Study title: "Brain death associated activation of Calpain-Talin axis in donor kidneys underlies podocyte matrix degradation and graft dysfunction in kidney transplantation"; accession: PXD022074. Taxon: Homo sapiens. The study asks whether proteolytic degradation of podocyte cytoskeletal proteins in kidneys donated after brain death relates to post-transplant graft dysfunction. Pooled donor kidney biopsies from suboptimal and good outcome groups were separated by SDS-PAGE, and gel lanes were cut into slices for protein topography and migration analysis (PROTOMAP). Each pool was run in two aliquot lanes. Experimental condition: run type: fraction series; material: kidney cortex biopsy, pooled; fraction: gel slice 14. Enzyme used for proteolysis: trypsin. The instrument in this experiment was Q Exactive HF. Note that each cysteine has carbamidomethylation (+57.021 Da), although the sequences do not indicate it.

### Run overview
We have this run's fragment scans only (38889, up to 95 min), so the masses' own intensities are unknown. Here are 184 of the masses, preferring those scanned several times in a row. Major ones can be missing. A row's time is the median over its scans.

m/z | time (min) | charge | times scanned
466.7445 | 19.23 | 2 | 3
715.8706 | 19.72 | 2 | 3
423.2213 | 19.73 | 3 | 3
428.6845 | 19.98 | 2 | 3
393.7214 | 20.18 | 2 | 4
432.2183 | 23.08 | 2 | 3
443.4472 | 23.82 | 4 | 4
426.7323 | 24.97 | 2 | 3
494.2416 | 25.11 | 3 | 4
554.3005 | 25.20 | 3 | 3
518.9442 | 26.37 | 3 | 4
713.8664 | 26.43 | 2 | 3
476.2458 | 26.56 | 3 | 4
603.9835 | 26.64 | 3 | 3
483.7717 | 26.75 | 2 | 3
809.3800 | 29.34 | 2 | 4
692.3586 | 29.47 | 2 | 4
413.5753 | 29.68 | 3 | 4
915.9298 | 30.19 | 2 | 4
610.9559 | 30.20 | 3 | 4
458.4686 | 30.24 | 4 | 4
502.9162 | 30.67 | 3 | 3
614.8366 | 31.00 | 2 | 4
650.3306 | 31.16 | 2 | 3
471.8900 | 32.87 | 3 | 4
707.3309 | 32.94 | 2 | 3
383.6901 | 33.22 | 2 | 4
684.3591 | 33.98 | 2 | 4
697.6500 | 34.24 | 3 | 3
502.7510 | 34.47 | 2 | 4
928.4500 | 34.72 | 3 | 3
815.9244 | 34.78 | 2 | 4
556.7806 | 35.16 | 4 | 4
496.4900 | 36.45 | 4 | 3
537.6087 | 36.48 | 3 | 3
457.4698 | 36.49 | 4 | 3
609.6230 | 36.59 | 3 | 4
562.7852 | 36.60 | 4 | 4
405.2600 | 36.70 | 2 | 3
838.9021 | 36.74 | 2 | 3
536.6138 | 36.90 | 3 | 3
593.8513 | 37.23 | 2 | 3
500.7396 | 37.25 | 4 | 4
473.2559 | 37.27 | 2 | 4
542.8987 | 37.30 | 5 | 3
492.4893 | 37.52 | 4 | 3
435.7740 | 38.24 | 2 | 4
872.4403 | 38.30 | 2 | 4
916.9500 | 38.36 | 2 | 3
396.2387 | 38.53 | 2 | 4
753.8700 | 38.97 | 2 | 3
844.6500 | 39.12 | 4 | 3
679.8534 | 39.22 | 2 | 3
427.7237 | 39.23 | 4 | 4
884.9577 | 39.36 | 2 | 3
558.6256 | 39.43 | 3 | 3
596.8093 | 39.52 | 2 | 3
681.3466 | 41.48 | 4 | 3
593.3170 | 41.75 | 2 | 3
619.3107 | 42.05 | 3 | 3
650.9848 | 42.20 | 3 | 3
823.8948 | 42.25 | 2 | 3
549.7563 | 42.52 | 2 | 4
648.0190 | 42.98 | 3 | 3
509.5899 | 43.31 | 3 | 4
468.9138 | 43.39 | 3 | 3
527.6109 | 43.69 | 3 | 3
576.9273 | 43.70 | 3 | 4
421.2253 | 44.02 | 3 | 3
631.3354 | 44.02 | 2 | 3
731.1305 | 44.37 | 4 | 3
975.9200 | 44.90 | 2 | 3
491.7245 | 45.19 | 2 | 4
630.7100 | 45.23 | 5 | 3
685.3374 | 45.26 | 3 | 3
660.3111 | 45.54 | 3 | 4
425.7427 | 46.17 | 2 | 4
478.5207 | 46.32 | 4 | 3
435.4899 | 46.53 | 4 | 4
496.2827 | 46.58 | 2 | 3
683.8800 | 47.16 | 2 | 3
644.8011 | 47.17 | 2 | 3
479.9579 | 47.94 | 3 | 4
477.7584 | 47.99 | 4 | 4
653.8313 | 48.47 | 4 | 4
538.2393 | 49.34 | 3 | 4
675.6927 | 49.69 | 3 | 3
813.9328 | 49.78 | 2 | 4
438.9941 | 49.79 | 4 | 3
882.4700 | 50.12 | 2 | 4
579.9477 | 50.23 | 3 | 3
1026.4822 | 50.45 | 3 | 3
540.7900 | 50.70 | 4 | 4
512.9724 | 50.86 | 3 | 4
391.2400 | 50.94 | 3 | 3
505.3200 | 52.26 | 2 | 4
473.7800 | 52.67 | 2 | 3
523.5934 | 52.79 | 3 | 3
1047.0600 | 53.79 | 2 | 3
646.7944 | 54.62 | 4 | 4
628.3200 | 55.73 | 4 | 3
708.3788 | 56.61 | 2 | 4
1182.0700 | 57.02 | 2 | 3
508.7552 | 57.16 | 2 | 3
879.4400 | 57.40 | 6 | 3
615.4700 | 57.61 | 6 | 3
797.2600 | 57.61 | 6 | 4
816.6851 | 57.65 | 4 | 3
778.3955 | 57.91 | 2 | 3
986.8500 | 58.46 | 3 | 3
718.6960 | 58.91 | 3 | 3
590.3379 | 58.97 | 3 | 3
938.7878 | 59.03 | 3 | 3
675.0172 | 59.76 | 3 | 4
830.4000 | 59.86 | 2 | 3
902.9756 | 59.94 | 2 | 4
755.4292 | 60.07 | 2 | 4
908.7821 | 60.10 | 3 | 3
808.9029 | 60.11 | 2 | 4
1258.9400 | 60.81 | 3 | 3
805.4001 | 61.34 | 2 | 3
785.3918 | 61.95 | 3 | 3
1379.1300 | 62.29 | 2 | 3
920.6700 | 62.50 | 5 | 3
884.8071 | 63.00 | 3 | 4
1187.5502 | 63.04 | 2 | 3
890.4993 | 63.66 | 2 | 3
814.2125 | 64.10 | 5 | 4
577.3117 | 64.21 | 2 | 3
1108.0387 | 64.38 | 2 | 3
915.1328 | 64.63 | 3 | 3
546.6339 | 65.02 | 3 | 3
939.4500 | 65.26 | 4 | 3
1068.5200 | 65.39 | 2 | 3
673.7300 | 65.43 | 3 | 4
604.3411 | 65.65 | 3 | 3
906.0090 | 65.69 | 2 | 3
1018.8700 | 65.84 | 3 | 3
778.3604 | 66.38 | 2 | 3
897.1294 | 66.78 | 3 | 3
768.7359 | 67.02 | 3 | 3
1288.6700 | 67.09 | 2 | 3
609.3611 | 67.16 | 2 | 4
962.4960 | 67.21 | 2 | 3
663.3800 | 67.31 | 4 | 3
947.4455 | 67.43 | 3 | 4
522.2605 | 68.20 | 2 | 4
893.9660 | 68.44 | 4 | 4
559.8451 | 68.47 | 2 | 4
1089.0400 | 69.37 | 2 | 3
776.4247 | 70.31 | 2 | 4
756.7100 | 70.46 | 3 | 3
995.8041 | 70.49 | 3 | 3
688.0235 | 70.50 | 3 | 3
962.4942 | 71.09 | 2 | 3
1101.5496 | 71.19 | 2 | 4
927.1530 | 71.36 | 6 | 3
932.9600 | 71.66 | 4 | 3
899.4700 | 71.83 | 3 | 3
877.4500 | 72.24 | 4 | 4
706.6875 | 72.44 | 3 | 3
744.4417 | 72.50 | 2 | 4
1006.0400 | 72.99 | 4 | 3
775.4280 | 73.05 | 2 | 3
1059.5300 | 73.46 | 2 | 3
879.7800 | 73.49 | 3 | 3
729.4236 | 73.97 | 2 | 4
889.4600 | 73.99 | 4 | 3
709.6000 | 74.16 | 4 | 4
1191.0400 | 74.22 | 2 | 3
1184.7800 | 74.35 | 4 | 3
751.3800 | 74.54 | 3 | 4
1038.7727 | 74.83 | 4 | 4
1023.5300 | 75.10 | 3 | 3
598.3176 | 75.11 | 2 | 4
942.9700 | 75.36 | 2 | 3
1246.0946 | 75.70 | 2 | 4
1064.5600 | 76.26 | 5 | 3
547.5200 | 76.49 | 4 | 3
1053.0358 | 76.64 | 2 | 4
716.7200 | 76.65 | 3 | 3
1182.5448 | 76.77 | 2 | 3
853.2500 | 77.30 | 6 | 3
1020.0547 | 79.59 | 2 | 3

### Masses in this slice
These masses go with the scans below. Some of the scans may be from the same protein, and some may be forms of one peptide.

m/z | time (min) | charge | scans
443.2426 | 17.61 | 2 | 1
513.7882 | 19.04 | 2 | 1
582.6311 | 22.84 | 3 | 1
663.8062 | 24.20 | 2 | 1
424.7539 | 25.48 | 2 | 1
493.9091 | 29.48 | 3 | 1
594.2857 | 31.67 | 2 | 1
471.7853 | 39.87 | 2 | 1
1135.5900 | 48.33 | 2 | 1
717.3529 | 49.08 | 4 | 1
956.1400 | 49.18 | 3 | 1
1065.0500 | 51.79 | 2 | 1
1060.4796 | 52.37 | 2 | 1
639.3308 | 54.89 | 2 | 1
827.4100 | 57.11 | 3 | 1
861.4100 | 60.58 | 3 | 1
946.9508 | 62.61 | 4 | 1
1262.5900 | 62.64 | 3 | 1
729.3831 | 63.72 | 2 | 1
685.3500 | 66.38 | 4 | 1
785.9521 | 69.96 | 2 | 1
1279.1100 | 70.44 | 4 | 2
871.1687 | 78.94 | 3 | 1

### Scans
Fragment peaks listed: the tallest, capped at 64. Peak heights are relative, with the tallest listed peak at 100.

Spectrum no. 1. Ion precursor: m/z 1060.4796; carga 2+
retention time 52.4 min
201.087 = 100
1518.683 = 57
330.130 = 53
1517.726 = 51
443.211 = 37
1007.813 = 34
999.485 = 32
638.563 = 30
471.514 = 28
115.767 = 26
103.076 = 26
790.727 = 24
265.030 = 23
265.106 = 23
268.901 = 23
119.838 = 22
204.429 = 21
Putative peptide: AEELCPGYSNPNYMYLAK (90%)
Protein: Regulator of microtubule dynamics protein 2 (RMDN2, Q96LZ7)
Ions assigned: 201.087 is b2, 330.130 is b3, 443.211 is b4, 999.485 is y8, 1517.726 is y13

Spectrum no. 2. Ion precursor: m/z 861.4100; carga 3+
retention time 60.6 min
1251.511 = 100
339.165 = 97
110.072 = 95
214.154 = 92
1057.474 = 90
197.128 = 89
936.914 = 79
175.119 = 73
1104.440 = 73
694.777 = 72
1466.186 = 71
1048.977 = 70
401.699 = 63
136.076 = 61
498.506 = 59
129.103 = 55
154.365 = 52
Putative peptide: QLNIIQNAEAVHFFCNYEESR (90%)
Protein: 4-aminobutyrate aminotransferase, mitochondrial (ABAT, P80404)
Ions assigned: 110.072 is immonium H, 136.076 is immonium Y, 175.119 is y1, 214.154 is a2, 339.165 is b3-NH3, 1057.474 is y17++, 1104.440 is y8, 1251.511 is y9

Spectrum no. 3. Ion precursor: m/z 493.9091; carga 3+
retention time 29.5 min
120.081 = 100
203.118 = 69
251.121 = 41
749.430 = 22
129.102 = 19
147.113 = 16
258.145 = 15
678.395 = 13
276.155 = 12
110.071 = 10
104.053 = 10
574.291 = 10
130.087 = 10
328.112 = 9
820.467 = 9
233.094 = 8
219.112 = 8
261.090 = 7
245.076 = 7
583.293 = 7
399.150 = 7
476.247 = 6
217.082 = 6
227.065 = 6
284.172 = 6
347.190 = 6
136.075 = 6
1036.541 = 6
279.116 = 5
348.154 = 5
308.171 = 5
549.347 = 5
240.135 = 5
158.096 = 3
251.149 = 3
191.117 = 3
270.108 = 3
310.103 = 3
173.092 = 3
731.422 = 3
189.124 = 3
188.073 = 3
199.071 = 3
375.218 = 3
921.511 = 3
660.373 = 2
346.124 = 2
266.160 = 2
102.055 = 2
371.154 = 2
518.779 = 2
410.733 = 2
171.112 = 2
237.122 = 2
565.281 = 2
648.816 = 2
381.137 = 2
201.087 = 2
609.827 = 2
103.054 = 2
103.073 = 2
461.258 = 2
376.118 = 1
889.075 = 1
Putative peptide: unknown

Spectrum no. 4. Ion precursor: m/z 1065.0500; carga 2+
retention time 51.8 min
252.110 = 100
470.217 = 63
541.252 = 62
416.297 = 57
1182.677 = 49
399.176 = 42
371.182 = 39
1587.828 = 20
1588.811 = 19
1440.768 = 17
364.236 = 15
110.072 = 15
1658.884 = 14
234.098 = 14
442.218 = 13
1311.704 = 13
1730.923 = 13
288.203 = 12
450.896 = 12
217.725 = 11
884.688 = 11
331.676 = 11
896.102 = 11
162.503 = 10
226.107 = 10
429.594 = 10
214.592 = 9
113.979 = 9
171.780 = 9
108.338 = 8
Putative peptide: no peptide assigned

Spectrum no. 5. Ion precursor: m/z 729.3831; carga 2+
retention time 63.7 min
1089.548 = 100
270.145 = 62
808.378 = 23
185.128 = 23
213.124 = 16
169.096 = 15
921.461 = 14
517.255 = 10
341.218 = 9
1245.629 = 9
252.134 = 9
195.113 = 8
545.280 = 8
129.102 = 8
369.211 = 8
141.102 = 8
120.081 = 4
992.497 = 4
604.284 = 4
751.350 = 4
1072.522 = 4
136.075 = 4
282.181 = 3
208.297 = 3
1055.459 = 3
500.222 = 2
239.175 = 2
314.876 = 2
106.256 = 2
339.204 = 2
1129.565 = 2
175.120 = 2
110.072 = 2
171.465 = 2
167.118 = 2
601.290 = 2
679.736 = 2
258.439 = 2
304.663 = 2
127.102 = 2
Putative peptide: [Acetyl]-AVGVPALGFSPMNR (85%)
Protein: Aminoacylase-1 (ACY1, Q03154)
Ions assigned: 120.081 is immonium F, 141.102 is PA-CO internal, 169.096 is PA internal, 175.120 is y1, 185.128 is a2, 195.113 is b2-H2O, 213.124 is b2, 252.134 is b3-H2O, 270.145 is b3, 282.181 is PAL internal, 339.204 is PALG internal, 341.218 is a4, 369.211 is b4, 500.222 is y4-NH3, 517.255 is y4, 545.280 is y10++, 604.284 is y5, 751.350 is y6, 808.378 is y7, 921.461 is y8, 992.497 is y9, 1072.522 is y10-NH3, 1089.548 is y10, 1245.629 is y12

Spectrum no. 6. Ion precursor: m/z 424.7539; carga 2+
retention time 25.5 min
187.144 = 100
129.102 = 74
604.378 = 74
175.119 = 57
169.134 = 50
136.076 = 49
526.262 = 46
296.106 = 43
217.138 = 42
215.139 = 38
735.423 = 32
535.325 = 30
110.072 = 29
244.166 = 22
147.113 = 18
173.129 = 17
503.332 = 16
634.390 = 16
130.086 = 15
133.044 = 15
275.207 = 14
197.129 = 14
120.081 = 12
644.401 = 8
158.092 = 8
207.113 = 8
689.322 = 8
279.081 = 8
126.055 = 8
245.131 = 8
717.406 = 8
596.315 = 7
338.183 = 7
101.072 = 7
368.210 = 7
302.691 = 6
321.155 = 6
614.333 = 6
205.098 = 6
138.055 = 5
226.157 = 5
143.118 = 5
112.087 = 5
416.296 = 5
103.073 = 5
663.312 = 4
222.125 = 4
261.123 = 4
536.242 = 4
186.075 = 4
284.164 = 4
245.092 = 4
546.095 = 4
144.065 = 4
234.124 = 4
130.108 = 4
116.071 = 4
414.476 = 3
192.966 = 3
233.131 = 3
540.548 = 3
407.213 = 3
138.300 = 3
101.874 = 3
Putative peptide: IMTSLKR (98%)
Protein: Regulator of microtubule dynamics protein 2 (RMDN2, Q96LZ7)
Ions assigned: 112.087 is immonium R-NH3, 158.092 is y1-NH3, 175.119 is y1, 217.138 is a2, 245.131 is b2, 302.691 is y5++, 368.210 is y6++, 416.296 is y3, 503.332 is y4, 604.378 is y5, 717.406 is y6-H2O, 735.423 is y6

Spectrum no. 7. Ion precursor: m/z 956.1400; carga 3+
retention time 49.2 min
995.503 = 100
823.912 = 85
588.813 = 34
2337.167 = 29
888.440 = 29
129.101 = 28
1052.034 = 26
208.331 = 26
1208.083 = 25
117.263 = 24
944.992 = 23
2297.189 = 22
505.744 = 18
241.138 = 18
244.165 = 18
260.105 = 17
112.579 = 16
Putative peptide: VCKDM[Oxidation]NLTLEPEIMPAATDNRYIR (90%)
Protein: Aminoacylase-1 (ACY1, Q03154)
Ions assigned: 260.105 is b2, 588.813 is y10++, 823.912 is y14++, 888.440 is y15++, 944.992 is y16++, 995.503 is y17++, 1052.034 is y18++

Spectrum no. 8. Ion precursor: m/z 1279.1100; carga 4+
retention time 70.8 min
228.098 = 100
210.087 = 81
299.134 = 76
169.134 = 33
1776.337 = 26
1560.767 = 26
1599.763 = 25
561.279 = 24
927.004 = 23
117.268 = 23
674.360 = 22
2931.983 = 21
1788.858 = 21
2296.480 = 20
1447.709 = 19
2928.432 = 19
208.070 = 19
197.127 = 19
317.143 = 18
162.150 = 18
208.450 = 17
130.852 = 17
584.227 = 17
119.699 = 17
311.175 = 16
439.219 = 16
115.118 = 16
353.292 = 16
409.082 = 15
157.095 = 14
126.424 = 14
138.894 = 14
Putative peptide: no reliable match

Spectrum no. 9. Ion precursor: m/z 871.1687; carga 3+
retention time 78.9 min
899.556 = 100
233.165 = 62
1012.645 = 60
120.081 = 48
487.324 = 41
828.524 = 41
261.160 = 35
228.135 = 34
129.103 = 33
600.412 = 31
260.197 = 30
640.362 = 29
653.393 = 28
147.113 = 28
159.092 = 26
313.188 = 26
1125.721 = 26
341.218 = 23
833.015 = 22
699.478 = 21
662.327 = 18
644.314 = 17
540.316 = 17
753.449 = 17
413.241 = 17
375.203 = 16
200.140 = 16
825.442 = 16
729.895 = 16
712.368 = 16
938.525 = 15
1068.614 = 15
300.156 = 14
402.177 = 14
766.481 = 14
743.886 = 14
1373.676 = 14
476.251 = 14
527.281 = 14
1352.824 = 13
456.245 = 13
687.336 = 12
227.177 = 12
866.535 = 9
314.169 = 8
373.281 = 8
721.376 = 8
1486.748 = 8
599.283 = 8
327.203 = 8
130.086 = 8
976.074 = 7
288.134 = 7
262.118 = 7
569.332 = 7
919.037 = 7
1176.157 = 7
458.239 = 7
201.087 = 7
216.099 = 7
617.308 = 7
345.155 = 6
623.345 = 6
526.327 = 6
Putative peptide: IFNTWLGDPSKNLLLAEVINIIK (99%)
Protein: 4-aminobutyrate aminotransferase, mitochondrial (ABAT, P80404)
Ions assigned: 120.081 is immonium F, 129.103 is y1-H2O, 130.086 is y1-NH3, 147.113 is y1, 159.092 is immonium W, 200.140 is NL-CO internal, 201.087 is AE internal, 216.099 is NT internal, 227.177 is LL internal, 228.135 is NL internal, 233.165 is a2, 260.197 is y2, 261.160 is b2, 262.118 is FN internal, 288.134 is TW internal, 300.156 is AEV internal, 313.188 is PSK internal, 314.169 is LAE internal, 327.203 is VIN internal, 341.218 is NLL internal, 373.281 is y3, 375.203 is b3, 402.177 is NTW internal, 413.241 is LAEV internal, 456.245 is EVIN internal, 458.239 is b4-H2O, 476.251 is b4, 487.324 is y4, 540.316 is PSKNL internal, 600.412 is y5, 644.314 is b5-H2O, 653.393 is PSKNLL internal, 662.327 is b5, 687.336 is b12++, 699.478 is y6, 743.886 is b13++, 828.524 is y7, 833.015 is y15++, 899.556 is y8, 919.037 is y17++, 1012.645 is y9, 1068.614 is y19++, 1125.721 is y10, 1176.157 is y21++, 1352.824 is y12, 1373.676 is b12, 1486.748 is b13

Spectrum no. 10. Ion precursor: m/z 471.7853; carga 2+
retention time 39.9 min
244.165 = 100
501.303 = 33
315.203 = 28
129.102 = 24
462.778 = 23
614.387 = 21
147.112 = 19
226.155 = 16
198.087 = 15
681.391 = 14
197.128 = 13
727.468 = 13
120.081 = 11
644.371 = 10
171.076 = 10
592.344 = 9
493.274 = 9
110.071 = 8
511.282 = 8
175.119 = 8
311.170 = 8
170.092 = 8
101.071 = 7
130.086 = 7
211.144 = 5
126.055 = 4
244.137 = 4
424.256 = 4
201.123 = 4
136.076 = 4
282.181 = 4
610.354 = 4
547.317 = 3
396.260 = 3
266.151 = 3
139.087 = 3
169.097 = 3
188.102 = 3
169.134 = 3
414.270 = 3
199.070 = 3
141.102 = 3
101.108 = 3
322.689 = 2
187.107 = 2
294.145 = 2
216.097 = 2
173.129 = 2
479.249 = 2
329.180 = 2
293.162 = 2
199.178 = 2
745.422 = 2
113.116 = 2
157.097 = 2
Putative peptide: QSLLSVAPK (99%)
Protein: 4-aminobutyrate aminotransferase, mitochondrial (ABAT, P80404)
Ions assigned: 101.071 is a1, 101.108 is immonium K, 129.102 is y1-H2O, 130.086 is y1-NH3, 141.102 is AP-CO internal, 147.112 is y1, 169.097 is AP internal, 173.129 is SL-CO internal, 187.107 is SV internal, 188.102 is a2, 198.087 is b2-H2O, 199.070 is b2-NH3, 201.123 is SL internal, 216.097 is b2, 226.155 is y2-H2O, 244.165 is y2, 311.170 is b3-H2O, 315.203 is y3, 329.180 is b3, 396.260 is y4-H2O, 414.270 is y4, 424.256 is b4-H2O, 462.778 is prec-H2O++, 501.303 is y5, 511.282 is b5-H2O, 610.354 is b6-H2O, 614.387 is y6, 681.391 is b7-H2O, 727.468 is y7

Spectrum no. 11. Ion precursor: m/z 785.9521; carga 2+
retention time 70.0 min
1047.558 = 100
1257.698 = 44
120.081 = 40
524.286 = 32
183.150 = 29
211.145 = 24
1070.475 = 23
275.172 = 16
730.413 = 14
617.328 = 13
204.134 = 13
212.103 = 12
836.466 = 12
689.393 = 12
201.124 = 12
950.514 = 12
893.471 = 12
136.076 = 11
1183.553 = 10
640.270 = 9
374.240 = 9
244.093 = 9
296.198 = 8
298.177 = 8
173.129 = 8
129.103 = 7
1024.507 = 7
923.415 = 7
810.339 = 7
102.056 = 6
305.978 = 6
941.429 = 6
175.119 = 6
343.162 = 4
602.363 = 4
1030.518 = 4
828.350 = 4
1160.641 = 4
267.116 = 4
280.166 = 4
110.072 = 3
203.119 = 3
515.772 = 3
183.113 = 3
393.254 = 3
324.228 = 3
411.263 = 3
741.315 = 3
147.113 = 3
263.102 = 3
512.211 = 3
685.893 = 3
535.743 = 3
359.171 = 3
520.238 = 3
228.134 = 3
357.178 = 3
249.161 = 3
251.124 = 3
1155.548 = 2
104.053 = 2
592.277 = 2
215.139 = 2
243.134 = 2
Putative peptide: ISLPLPNFSSLNLR (99%)
Protein: Vimentin (VIM, P08670)
Ions assigned: 120.081 is immonium F, 173.129 is a2, 175.119 is y1, 183.113 is b2-H2O, 183.150 is LP-CO internal, 201.124 is b2, 211.145 is LP internal, 212.103 is PN internal, 228.134 is LN internal, 280.166 is SLP-H2O internal, 296.198 is b3-H2O, 298.177 is SLP internal, 324.228 is LPL internal, 359.171 is PNF internal, 393.254 is b4-H2O, 411.263 is b4, 515.772 is y9-NH3++, 524.286 is y9++, 602.363 is y5, 685.893 is y12++, 689.393 is y6, 836.466 is y7, 950.514 is y8, 1030.518 is y9-NH3, 1047.558 is y9, 1160.641 is y10, 1257.698 is y11
Looks chimeric with: DGTTHQTSLELFMYLNEVAGK [z=3] - 147.113 is y1, 204.134 is y2, 275.172 is y3, 374.240 is y4, 512.211 is b5, 617.328 is y6, 640.270 is b6, 730.413 is y7, 741.315 is b7, 828.350 is b8, 893.471 is y8, 941.429 is b9, 1070.475 is b10

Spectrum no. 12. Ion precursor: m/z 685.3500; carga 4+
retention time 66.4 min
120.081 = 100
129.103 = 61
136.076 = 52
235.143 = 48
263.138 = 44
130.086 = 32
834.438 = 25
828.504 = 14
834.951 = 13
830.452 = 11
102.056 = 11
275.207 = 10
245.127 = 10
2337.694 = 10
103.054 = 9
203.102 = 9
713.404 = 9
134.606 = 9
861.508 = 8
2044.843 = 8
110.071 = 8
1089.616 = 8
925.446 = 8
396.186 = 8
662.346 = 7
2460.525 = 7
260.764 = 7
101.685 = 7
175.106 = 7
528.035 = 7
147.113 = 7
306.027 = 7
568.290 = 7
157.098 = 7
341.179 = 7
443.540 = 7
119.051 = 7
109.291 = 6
Putative peptide: TTEQDLKEYFSTFGEVLM[Oxidation]VQVKK picked at isotope +2 (55%) / TTEQ[Deamidated]DLKEYFSTFGEVLM[Oxidation]VQVKK picked at isotope +1 (5%)
The 1 Da shift has two readings: isotope or deamidation.
Protein: TAR DNA-binding protein 43 (TARDBP, Q13148), if the peptide is right
Ions assigned (first sequence): 102.056 is immonium E, 120.081 is immonium F, 129.103 is y1-H2O, 130.086 is y1-NH3, 136.076 is immonium Y, 147.113 is y1, 175.106 is a2, 203.102 is b2, 275.207 is y2, 861.508 is y7, 1089.616 is y9

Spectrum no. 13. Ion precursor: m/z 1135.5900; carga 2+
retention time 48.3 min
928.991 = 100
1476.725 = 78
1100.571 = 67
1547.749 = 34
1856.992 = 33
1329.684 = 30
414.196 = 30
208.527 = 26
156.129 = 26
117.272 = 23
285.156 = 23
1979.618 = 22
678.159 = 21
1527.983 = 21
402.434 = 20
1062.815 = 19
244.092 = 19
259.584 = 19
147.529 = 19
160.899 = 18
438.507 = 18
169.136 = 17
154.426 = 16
Putative peptide: VANEPVLAFTQGSPERDALQK (90%)
Protein: Delta-1-pyrroline-5-carboxylate dehydrogenase, mitochondrial (ALDH4A1, P30038)
Ions assigned: 244.092 is NE internal, 285.156 is b3, 414.196 is b4, 928.991 is y17++, 1100.571 is y10, 1329.684 is y12, 1476.725 is y13, 1856.992 is y17

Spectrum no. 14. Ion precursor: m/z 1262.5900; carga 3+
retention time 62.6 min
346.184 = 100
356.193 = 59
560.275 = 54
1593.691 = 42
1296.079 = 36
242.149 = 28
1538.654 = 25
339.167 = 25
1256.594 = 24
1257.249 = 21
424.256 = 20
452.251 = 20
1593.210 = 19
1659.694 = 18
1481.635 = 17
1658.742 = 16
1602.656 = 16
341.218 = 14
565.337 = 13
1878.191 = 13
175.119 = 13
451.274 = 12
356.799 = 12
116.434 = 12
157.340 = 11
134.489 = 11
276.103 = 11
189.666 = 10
Putative peptide: QLNIIQNAEAVHFFCNYEESRGNYLVDVDGNR picked at isotope +1 (30%) / QLNIIQN[Deamidated]AEAVHFFCNYEESRGNYLVDVDGNR (20%)
The 1 Da shift has two readings: isotope or deamidation.
Protein: 4-aminobutyrate aminotransferase, mitochondrial (ABAT, P80404), if the peptide is right
Ions assigned (first sequence): 175.119 is y1, 242.149 is b2, 339.167 is b3-NH3, 341.218 is LNI internal, 346.184 is y3, 356.193 is b3, 451.274 is b4-H2O, 452.251 is b4-NH3, 560.275 is y5, 565.337 is b5-NH3, 1256.594 is prec-NH3+++, 1296.079 is y21++, 1593.210 is y27-H2O++, 1593.691 is y27-NH3++, 1658.742 is y28++

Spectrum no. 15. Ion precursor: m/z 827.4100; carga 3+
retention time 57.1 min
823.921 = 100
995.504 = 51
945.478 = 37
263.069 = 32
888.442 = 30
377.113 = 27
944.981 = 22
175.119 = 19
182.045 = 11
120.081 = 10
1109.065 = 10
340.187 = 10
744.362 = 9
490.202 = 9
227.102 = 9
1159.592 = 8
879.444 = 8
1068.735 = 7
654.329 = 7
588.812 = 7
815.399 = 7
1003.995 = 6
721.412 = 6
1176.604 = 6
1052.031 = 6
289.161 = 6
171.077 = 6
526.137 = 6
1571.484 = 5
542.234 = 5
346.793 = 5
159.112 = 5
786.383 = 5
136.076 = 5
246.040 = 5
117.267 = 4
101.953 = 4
Putative peptide: DM[Oxidation]NLTLEPEIMPAATDNRYIR picked at isotope +1 (99%)
Protein: Aminoacylase-1 (ACY1, Q03154)
Ions assigned: 136.076 is immonium Y, 175.119 is y1, 227.102 is EP internal, 263.069 is b2, 340.187 is LEP internal, 377.113 is b3, 490.202 is b4, 588.812 is y10++, 654.329 is y11++, 721.412 is y5, 815.399 is y14-NH3++, 823.921 is y14++, 879.444 is y15-H2O++, 888.442 is y15++, 944.981 is y16++, 945.478 is y16++ isotope, 995.504 is y17++, 1109.065 is y19++, 1159.592 is y10-NH3, 1176.604 is y10

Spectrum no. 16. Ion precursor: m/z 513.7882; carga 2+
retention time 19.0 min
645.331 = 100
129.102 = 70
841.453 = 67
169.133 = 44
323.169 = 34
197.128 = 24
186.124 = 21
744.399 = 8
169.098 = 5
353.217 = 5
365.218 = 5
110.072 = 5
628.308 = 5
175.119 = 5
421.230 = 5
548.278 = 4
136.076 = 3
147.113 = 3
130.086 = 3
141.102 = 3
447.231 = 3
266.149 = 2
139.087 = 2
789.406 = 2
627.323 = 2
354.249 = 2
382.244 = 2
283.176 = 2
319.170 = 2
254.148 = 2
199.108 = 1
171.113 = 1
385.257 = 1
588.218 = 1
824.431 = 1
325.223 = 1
Putative peptide: GKPVPTQGSR (99%)
Protein: 2',3'-cyclic-nucleotide 3'-phosphodiesterase (CNP, P09543)
Ions assigned: 169.098 is b2-NH3, 169.133 is PV-CO internal, 171.113 is PT-CO internal, 175.119 is y1, 186.124 is b2, 197.128 is PV internal, 199.108 is PT internal, 266.149 is b3-NH3, 283.176 is b3, 319.170 is y3, 323.169 is y6++, 325.223 is KPV internal, 354.249 is a4, 365.218 is b4-NH3, 382.244 is b4, 421.230 is y8++, 447.231 is y4, 548.278 is y5, 627.323 is y6-H2O, 628.308 is y6-NH3, 645.331 is y6, 744.399 is y7, 824.431 is y8-NH3, 841.453 is y8

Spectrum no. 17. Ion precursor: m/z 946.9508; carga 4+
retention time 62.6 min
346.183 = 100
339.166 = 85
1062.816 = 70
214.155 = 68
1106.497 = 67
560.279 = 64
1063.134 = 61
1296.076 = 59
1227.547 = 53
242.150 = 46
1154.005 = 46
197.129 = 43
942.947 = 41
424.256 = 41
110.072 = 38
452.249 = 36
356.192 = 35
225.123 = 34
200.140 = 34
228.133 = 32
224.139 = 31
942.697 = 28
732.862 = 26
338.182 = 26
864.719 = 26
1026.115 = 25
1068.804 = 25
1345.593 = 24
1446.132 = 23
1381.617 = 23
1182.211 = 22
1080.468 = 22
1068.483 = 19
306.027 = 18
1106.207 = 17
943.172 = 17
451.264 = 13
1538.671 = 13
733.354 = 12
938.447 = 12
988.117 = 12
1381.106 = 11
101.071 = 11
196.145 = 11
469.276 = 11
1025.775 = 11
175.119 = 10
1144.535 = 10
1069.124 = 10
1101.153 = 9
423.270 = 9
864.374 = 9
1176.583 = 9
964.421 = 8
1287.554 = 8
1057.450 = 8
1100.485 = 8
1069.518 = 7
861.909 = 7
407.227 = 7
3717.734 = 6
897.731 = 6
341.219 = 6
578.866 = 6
Putative peptide: QLNIIQNAEAVHFFCNYEESRGNYLVDVDGNR (99%)
Protein: 4-aminobutyrate aminotransferase, mitochondrial (ABAT, P80404)
Ions assigned: 101.071 is a1, 110.072 is immonium H, 175.119 is y1, 200.140 is LN-CO internal, 214.155 is a2, 224.139 is b2-H2O, 225.123 is b2-NH3, 228.133 is LN internal, 242.150 is b2, 338.182 is b3-H2O, 339.166 is b3-NH3, 341.219 is LNI internal, 346.183 is y3, 356.192 is b3, 451.264 is b4-H2O, 452.249 is b4-NH3, 469.276 is b4, 560.279 is y5, 732.862 is y13++, 861.909 is y15++, 864.374 is y21+++, 942.697 is prec-NH3++++, 942.947 is prec-NH3++++ isotope, 1025.775 is y26+++, 1026.115 is y26+++ isotope, 1068.483 is y27+++, 1080.468 is y18++, 1154.005 is y19++, 1227.547 is y20++, 1287.554 is y21-NH3++, 1296.076 is y21++, 1345.593 is y22++, 1381.106 is y23++, 1381.617 is y23++ isotope

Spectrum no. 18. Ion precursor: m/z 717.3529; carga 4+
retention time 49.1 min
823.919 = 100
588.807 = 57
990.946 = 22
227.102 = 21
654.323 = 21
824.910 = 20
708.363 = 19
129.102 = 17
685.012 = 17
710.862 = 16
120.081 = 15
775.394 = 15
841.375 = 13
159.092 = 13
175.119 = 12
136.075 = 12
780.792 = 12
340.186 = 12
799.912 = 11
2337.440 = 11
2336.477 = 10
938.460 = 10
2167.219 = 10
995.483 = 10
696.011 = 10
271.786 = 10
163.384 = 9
Putative peptide: VCKDM[Oxidation]NLTLEPEIMPAATDNRYIR (90%)
Protein: Aminoacylase-1 (ACY1, Q03154)
Ions assigned: 136.075 is immonium Y, 175.119 is y1, 227.102 is EP internal, 340.186 is LEP internal, 588.807 is y10++, 654.323 is y11++, 710.862 is y12++, 775.394 is y13++, 823.919 is y14++

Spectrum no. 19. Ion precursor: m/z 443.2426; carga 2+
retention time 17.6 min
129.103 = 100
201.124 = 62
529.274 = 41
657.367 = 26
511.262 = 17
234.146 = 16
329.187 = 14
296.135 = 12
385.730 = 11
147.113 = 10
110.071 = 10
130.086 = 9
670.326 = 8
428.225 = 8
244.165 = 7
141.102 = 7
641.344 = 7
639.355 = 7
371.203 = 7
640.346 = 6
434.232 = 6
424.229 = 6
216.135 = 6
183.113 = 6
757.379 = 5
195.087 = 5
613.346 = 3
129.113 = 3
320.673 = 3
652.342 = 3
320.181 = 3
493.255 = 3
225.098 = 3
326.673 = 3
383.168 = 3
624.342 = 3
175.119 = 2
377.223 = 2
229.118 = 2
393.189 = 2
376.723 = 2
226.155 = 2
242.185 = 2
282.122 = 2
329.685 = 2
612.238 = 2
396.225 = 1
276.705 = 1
Putative peptide: DLKTGHSK (99%)
Protein: TAR DNA-binding protein 43 (TARDBP, Q13148)
Ions assigned: 110.071 is immonium H, 129.103 is y1-H2O, 130.086 is y1-NH3, 147.113 is y1, 195.087 is GH internal, 201.124 is a2, 216.135 is y2-H2O, 225.098 is HS internal, 229.118 is b2, 234.146 is y2, 242.185 is LK internal, 282.122 is GHS internal, 296.135 is TGH internal, 320.181 is y6-H2O++, 320.673 is y6-NH3++, 326.673 is b6++, 329.187 is y6++, 371.203 is y3, 376.723 is y7-H2O++, 383.168 is TGHS internal, 385.730 is y7++, 424.229 is KTGH internal, 428.225 is y4, 511.262 is y5-H2O, 529.274 is y5, 639.355 is y6-H2O, 640.346 is y6-NH3, 652.342 is b6, 657.367 is y6

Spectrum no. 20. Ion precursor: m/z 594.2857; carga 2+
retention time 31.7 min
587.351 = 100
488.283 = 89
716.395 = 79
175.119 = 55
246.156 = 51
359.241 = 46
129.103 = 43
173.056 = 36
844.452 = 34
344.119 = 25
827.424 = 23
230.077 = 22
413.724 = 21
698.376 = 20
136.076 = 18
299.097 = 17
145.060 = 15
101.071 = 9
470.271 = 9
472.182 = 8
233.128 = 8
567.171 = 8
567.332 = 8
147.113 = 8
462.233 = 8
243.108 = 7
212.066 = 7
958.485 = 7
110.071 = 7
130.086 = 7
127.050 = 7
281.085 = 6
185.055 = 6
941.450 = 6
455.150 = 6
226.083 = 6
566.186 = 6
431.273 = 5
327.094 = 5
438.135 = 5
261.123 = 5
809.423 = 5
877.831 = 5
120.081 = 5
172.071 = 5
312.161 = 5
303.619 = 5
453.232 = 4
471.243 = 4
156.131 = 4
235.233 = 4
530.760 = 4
Putative peptide: DGGNQEVEIAR (99%)
Protein: cAMP-dependent protein kinase type II-alpha regulatory subunit (PRKAR2A, P13861)
Ions assigned: 101.071 is immonium Q, 145.060 is a2, 172.071 is GN internal, 173.056 is b2, 175.119 is y1, 212.066 is b3-H2O, 230.077 is b3, 243.108 is NQ internal, 246.156 is y2, 327.094 is b4-NH3, 344.119 is b4, 359.241 is y3, 413.724 is y7-H2O++, 455.150 is b5-NH3, 470.271 is y4-H2O, 471.243 is y8-NH3++, 472.182 is b5, 488.283 is y4, 587.351 is y5, 698.376 is y6-H2O, 716.395 is y6, 827.424 is y7-NH3, 844.452 is y7

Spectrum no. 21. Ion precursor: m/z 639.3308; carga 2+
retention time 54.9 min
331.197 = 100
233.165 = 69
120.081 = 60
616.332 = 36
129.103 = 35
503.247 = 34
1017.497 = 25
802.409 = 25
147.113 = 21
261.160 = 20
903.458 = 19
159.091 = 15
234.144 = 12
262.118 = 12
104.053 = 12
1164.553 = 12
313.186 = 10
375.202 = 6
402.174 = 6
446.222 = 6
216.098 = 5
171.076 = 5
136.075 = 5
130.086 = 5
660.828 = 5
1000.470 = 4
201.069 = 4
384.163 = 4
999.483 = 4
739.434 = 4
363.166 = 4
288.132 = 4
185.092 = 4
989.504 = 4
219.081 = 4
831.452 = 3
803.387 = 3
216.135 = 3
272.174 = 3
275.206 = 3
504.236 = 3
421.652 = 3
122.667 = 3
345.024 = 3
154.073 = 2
Relative to scan 9, this peptide measures about 1333.84 Da lighter. The peaks in common include scan 9's b2, b3 and y1.
Putative peptide: IFNTWLGDPSK (99%)
Protein: 4-aminobutyrate aminotransferase, mitochondrial (ABAT, P80404)
Ions assigned: 120.081 is immonium F, 129.103 is y1-H2O, 130.086 is y1-NH3, 147.113 is y1, 159.091 is immonium W, 185.092 is PS internal, 216.098 is NT internal, 216.135 is y2-H2O, 233.165 is a2, 234.144 is y2, 261.160 is b2, 262.118 is FN internal, 288.132 is TW internal, 313.186 is y3-H2O, 331.197 is y3, 363.166 is FNT internal, 375.202 is b3, 446.222 is y4, 503.247 is y5, 616.332 is y6, 802.409 is y7, 903.458 is y8, 999.483 is y9-H2O, 1000.470 is y9-NH3, 1017.497 is y9, 1164.553 is y10

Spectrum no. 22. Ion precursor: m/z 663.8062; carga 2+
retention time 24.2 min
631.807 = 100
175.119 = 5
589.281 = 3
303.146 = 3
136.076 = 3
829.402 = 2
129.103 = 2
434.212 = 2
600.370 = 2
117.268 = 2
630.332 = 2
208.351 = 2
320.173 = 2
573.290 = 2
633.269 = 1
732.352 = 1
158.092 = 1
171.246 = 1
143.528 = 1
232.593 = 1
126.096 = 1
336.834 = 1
Putative peptide: YRNPVSQCM[Oxidation]R (90%)
Protein: TAR DNA-binding protein 43 (TARDBP, Q13148)
Ions assigned: 136.076 is immonium Y, 158.092 is y1-NH3, 175.119 is y1, 303.146 is b2-NH3, 320.173 is b2, 434.212 is b3, 630.332 is b5, 631.807 is prec-CH4SO++, 829.402 is y7-CH4SO

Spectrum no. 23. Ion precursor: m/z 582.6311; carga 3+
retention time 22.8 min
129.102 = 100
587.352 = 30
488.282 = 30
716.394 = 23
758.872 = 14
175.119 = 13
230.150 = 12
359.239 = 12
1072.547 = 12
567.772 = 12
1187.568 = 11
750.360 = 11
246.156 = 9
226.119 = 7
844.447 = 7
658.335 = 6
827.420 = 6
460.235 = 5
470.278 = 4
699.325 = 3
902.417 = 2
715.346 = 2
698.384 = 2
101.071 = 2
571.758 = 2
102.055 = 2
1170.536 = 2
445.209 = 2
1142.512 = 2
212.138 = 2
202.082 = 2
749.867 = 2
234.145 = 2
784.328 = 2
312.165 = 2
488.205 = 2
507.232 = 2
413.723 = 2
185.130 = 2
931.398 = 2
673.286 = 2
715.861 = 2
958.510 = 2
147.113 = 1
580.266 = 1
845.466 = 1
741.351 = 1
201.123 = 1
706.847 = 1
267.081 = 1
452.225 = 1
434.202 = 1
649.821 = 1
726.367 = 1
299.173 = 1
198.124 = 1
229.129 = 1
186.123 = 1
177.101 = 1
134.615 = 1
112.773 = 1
Compared with scan 20, the neutral mass is about 558.31 Da heavier. Shared peaks include scan 20's y1, y2, y3, y4, y5, y6 and y7.
Putative peptide: TKSNKDGGNQEVEIAR (99%)
Protein: cAMP-dependent protein kinase type II-alpha regulatory subunit (PRKAR2A, P13861)
Ions assigned: 101.071 is immonium Q, 102.055 is immonium E, 175.119 is y1, 185.130 is IA internal, 202.082 is SN internal, 212.138 is b2-H2O, 229.129 is y2-NH3, 230.150 is b2, 246.156 is y2, 299.173 is b3-H2O, 359.239 is y3, 413.723 is y7-H2O++, 470.278 is y4-H2O, 488.282 is y4, 507.232 is b10-NH3++, 571.758 is b11-NH3++, 580.266 is b11++, 587.352 is y5, 649.821 is y12-NH3++, 658.335 is y12++, 698.384 is y6-H2O, 706.847 is y13-NH3++, 716.394 is y6, 749.867 is y14-H2O++, 750.360 is y14-NH3++, 758.872 is y14++, 827.420 is y7-NH3, 844.447 is y7, 1072.547 is y10, 1142.512 is b11-NH3, 1170.536 is y11-NH3, 1187.568 is y11

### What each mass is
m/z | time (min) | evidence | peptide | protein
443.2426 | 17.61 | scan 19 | DLKTGHSK | TARDBP
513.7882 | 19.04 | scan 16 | GKPVPTQGSR | CNP
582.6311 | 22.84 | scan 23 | TKSNKDGGNQEVEIAR | PRKAR2A
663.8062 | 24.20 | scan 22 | YRNPVSQCM[Oxidation]R | TARDBP
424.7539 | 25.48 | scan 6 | IMTSLKR | RMDN2
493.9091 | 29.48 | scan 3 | unknown | -
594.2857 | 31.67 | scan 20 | DGGNQEVEIAR | PRKAR2A
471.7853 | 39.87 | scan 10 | QSLLSVAPK | ABAT
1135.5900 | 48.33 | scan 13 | VANEPVLAFTQGSPERDALQK | ALDH4A1
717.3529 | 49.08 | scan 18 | VCKDM[Oxidation]NLTLEPEIMPAATDNRYIR | ACY1
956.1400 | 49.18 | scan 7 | VCKDM[Oxidation]NLTLEPEIMPAATDNRYIR | ACY1
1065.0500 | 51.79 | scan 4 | unknown | -
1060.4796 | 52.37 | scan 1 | AEELCPGYSNPNYMYLAK | RMDN2
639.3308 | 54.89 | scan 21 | IFNTWLGDPSK | ABAT
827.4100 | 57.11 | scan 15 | DM[Oxidation]NLTLEPEIMPAATDNRYIR picked at isotope +1 | ACY1
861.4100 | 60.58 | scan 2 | QLNIIQNAEAVHFFCNYEESR | ABAT
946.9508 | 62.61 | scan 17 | QLNIIQNAEAVHFFCNYEESRGNYLVDVDGNR | ABAT
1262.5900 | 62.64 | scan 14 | QLNIIQNAEAVHFFCNYEESRGNYLVDVDGNR picked at isotope +1 (only a guess) | ABAT, if the peptide is right
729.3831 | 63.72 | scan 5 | [Acetyl]-AVGVPALGFSPMNR | ACY1
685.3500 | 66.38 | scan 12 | TTEQDLKEYFSTFGEVLM[Oxidation]VQVKK picked at isotope +2 (uncertain) | TARDBP, if the peptide is right
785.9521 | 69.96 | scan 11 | ISLPLPNFSSLNLR | VIM
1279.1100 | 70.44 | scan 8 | unknown | -
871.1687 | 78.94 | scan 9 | IFNTWLGDPSKNLLLAEVINIIK | ABAT

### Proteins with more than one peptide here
- Scans 1 and 6: 2 peptides of Regulator of microtubule dynamics protein 2 (RMDN2, Q96LZ7). These scans cover residues 349-366 and 404-410 of its 410 residues.
- Scans 2, 9, 10, 17 and 21: 5 peptides of 4-aminobutyrate aminotransferase, mitochondrial (ABAT, P80404). These scans cover residues 61-92, 145-153 and 378-400 of its 500 residues. Scan 14 may belong here too.
- Scans 5, 7, 15 and 18: 3 peptides of Aminoacylase-1 (ACY1, Q03154). These scans cover residues 330-367 of its 408 residues.
- Scans 19 and 22: 2 peptides of TAR DNA-binding protein 43 (TARDBP, Q13148). These scans cover residues 43-52 and 138-145 of its 414 residues. Scan 12 may belong here too.
- Scans 20 and 23: 2 peptides of cAMP-dependent protein kinase type II-alpha regulatory subunit (PRKAR2A, P13861). These scans cover residues 314-329 of its 404 residues.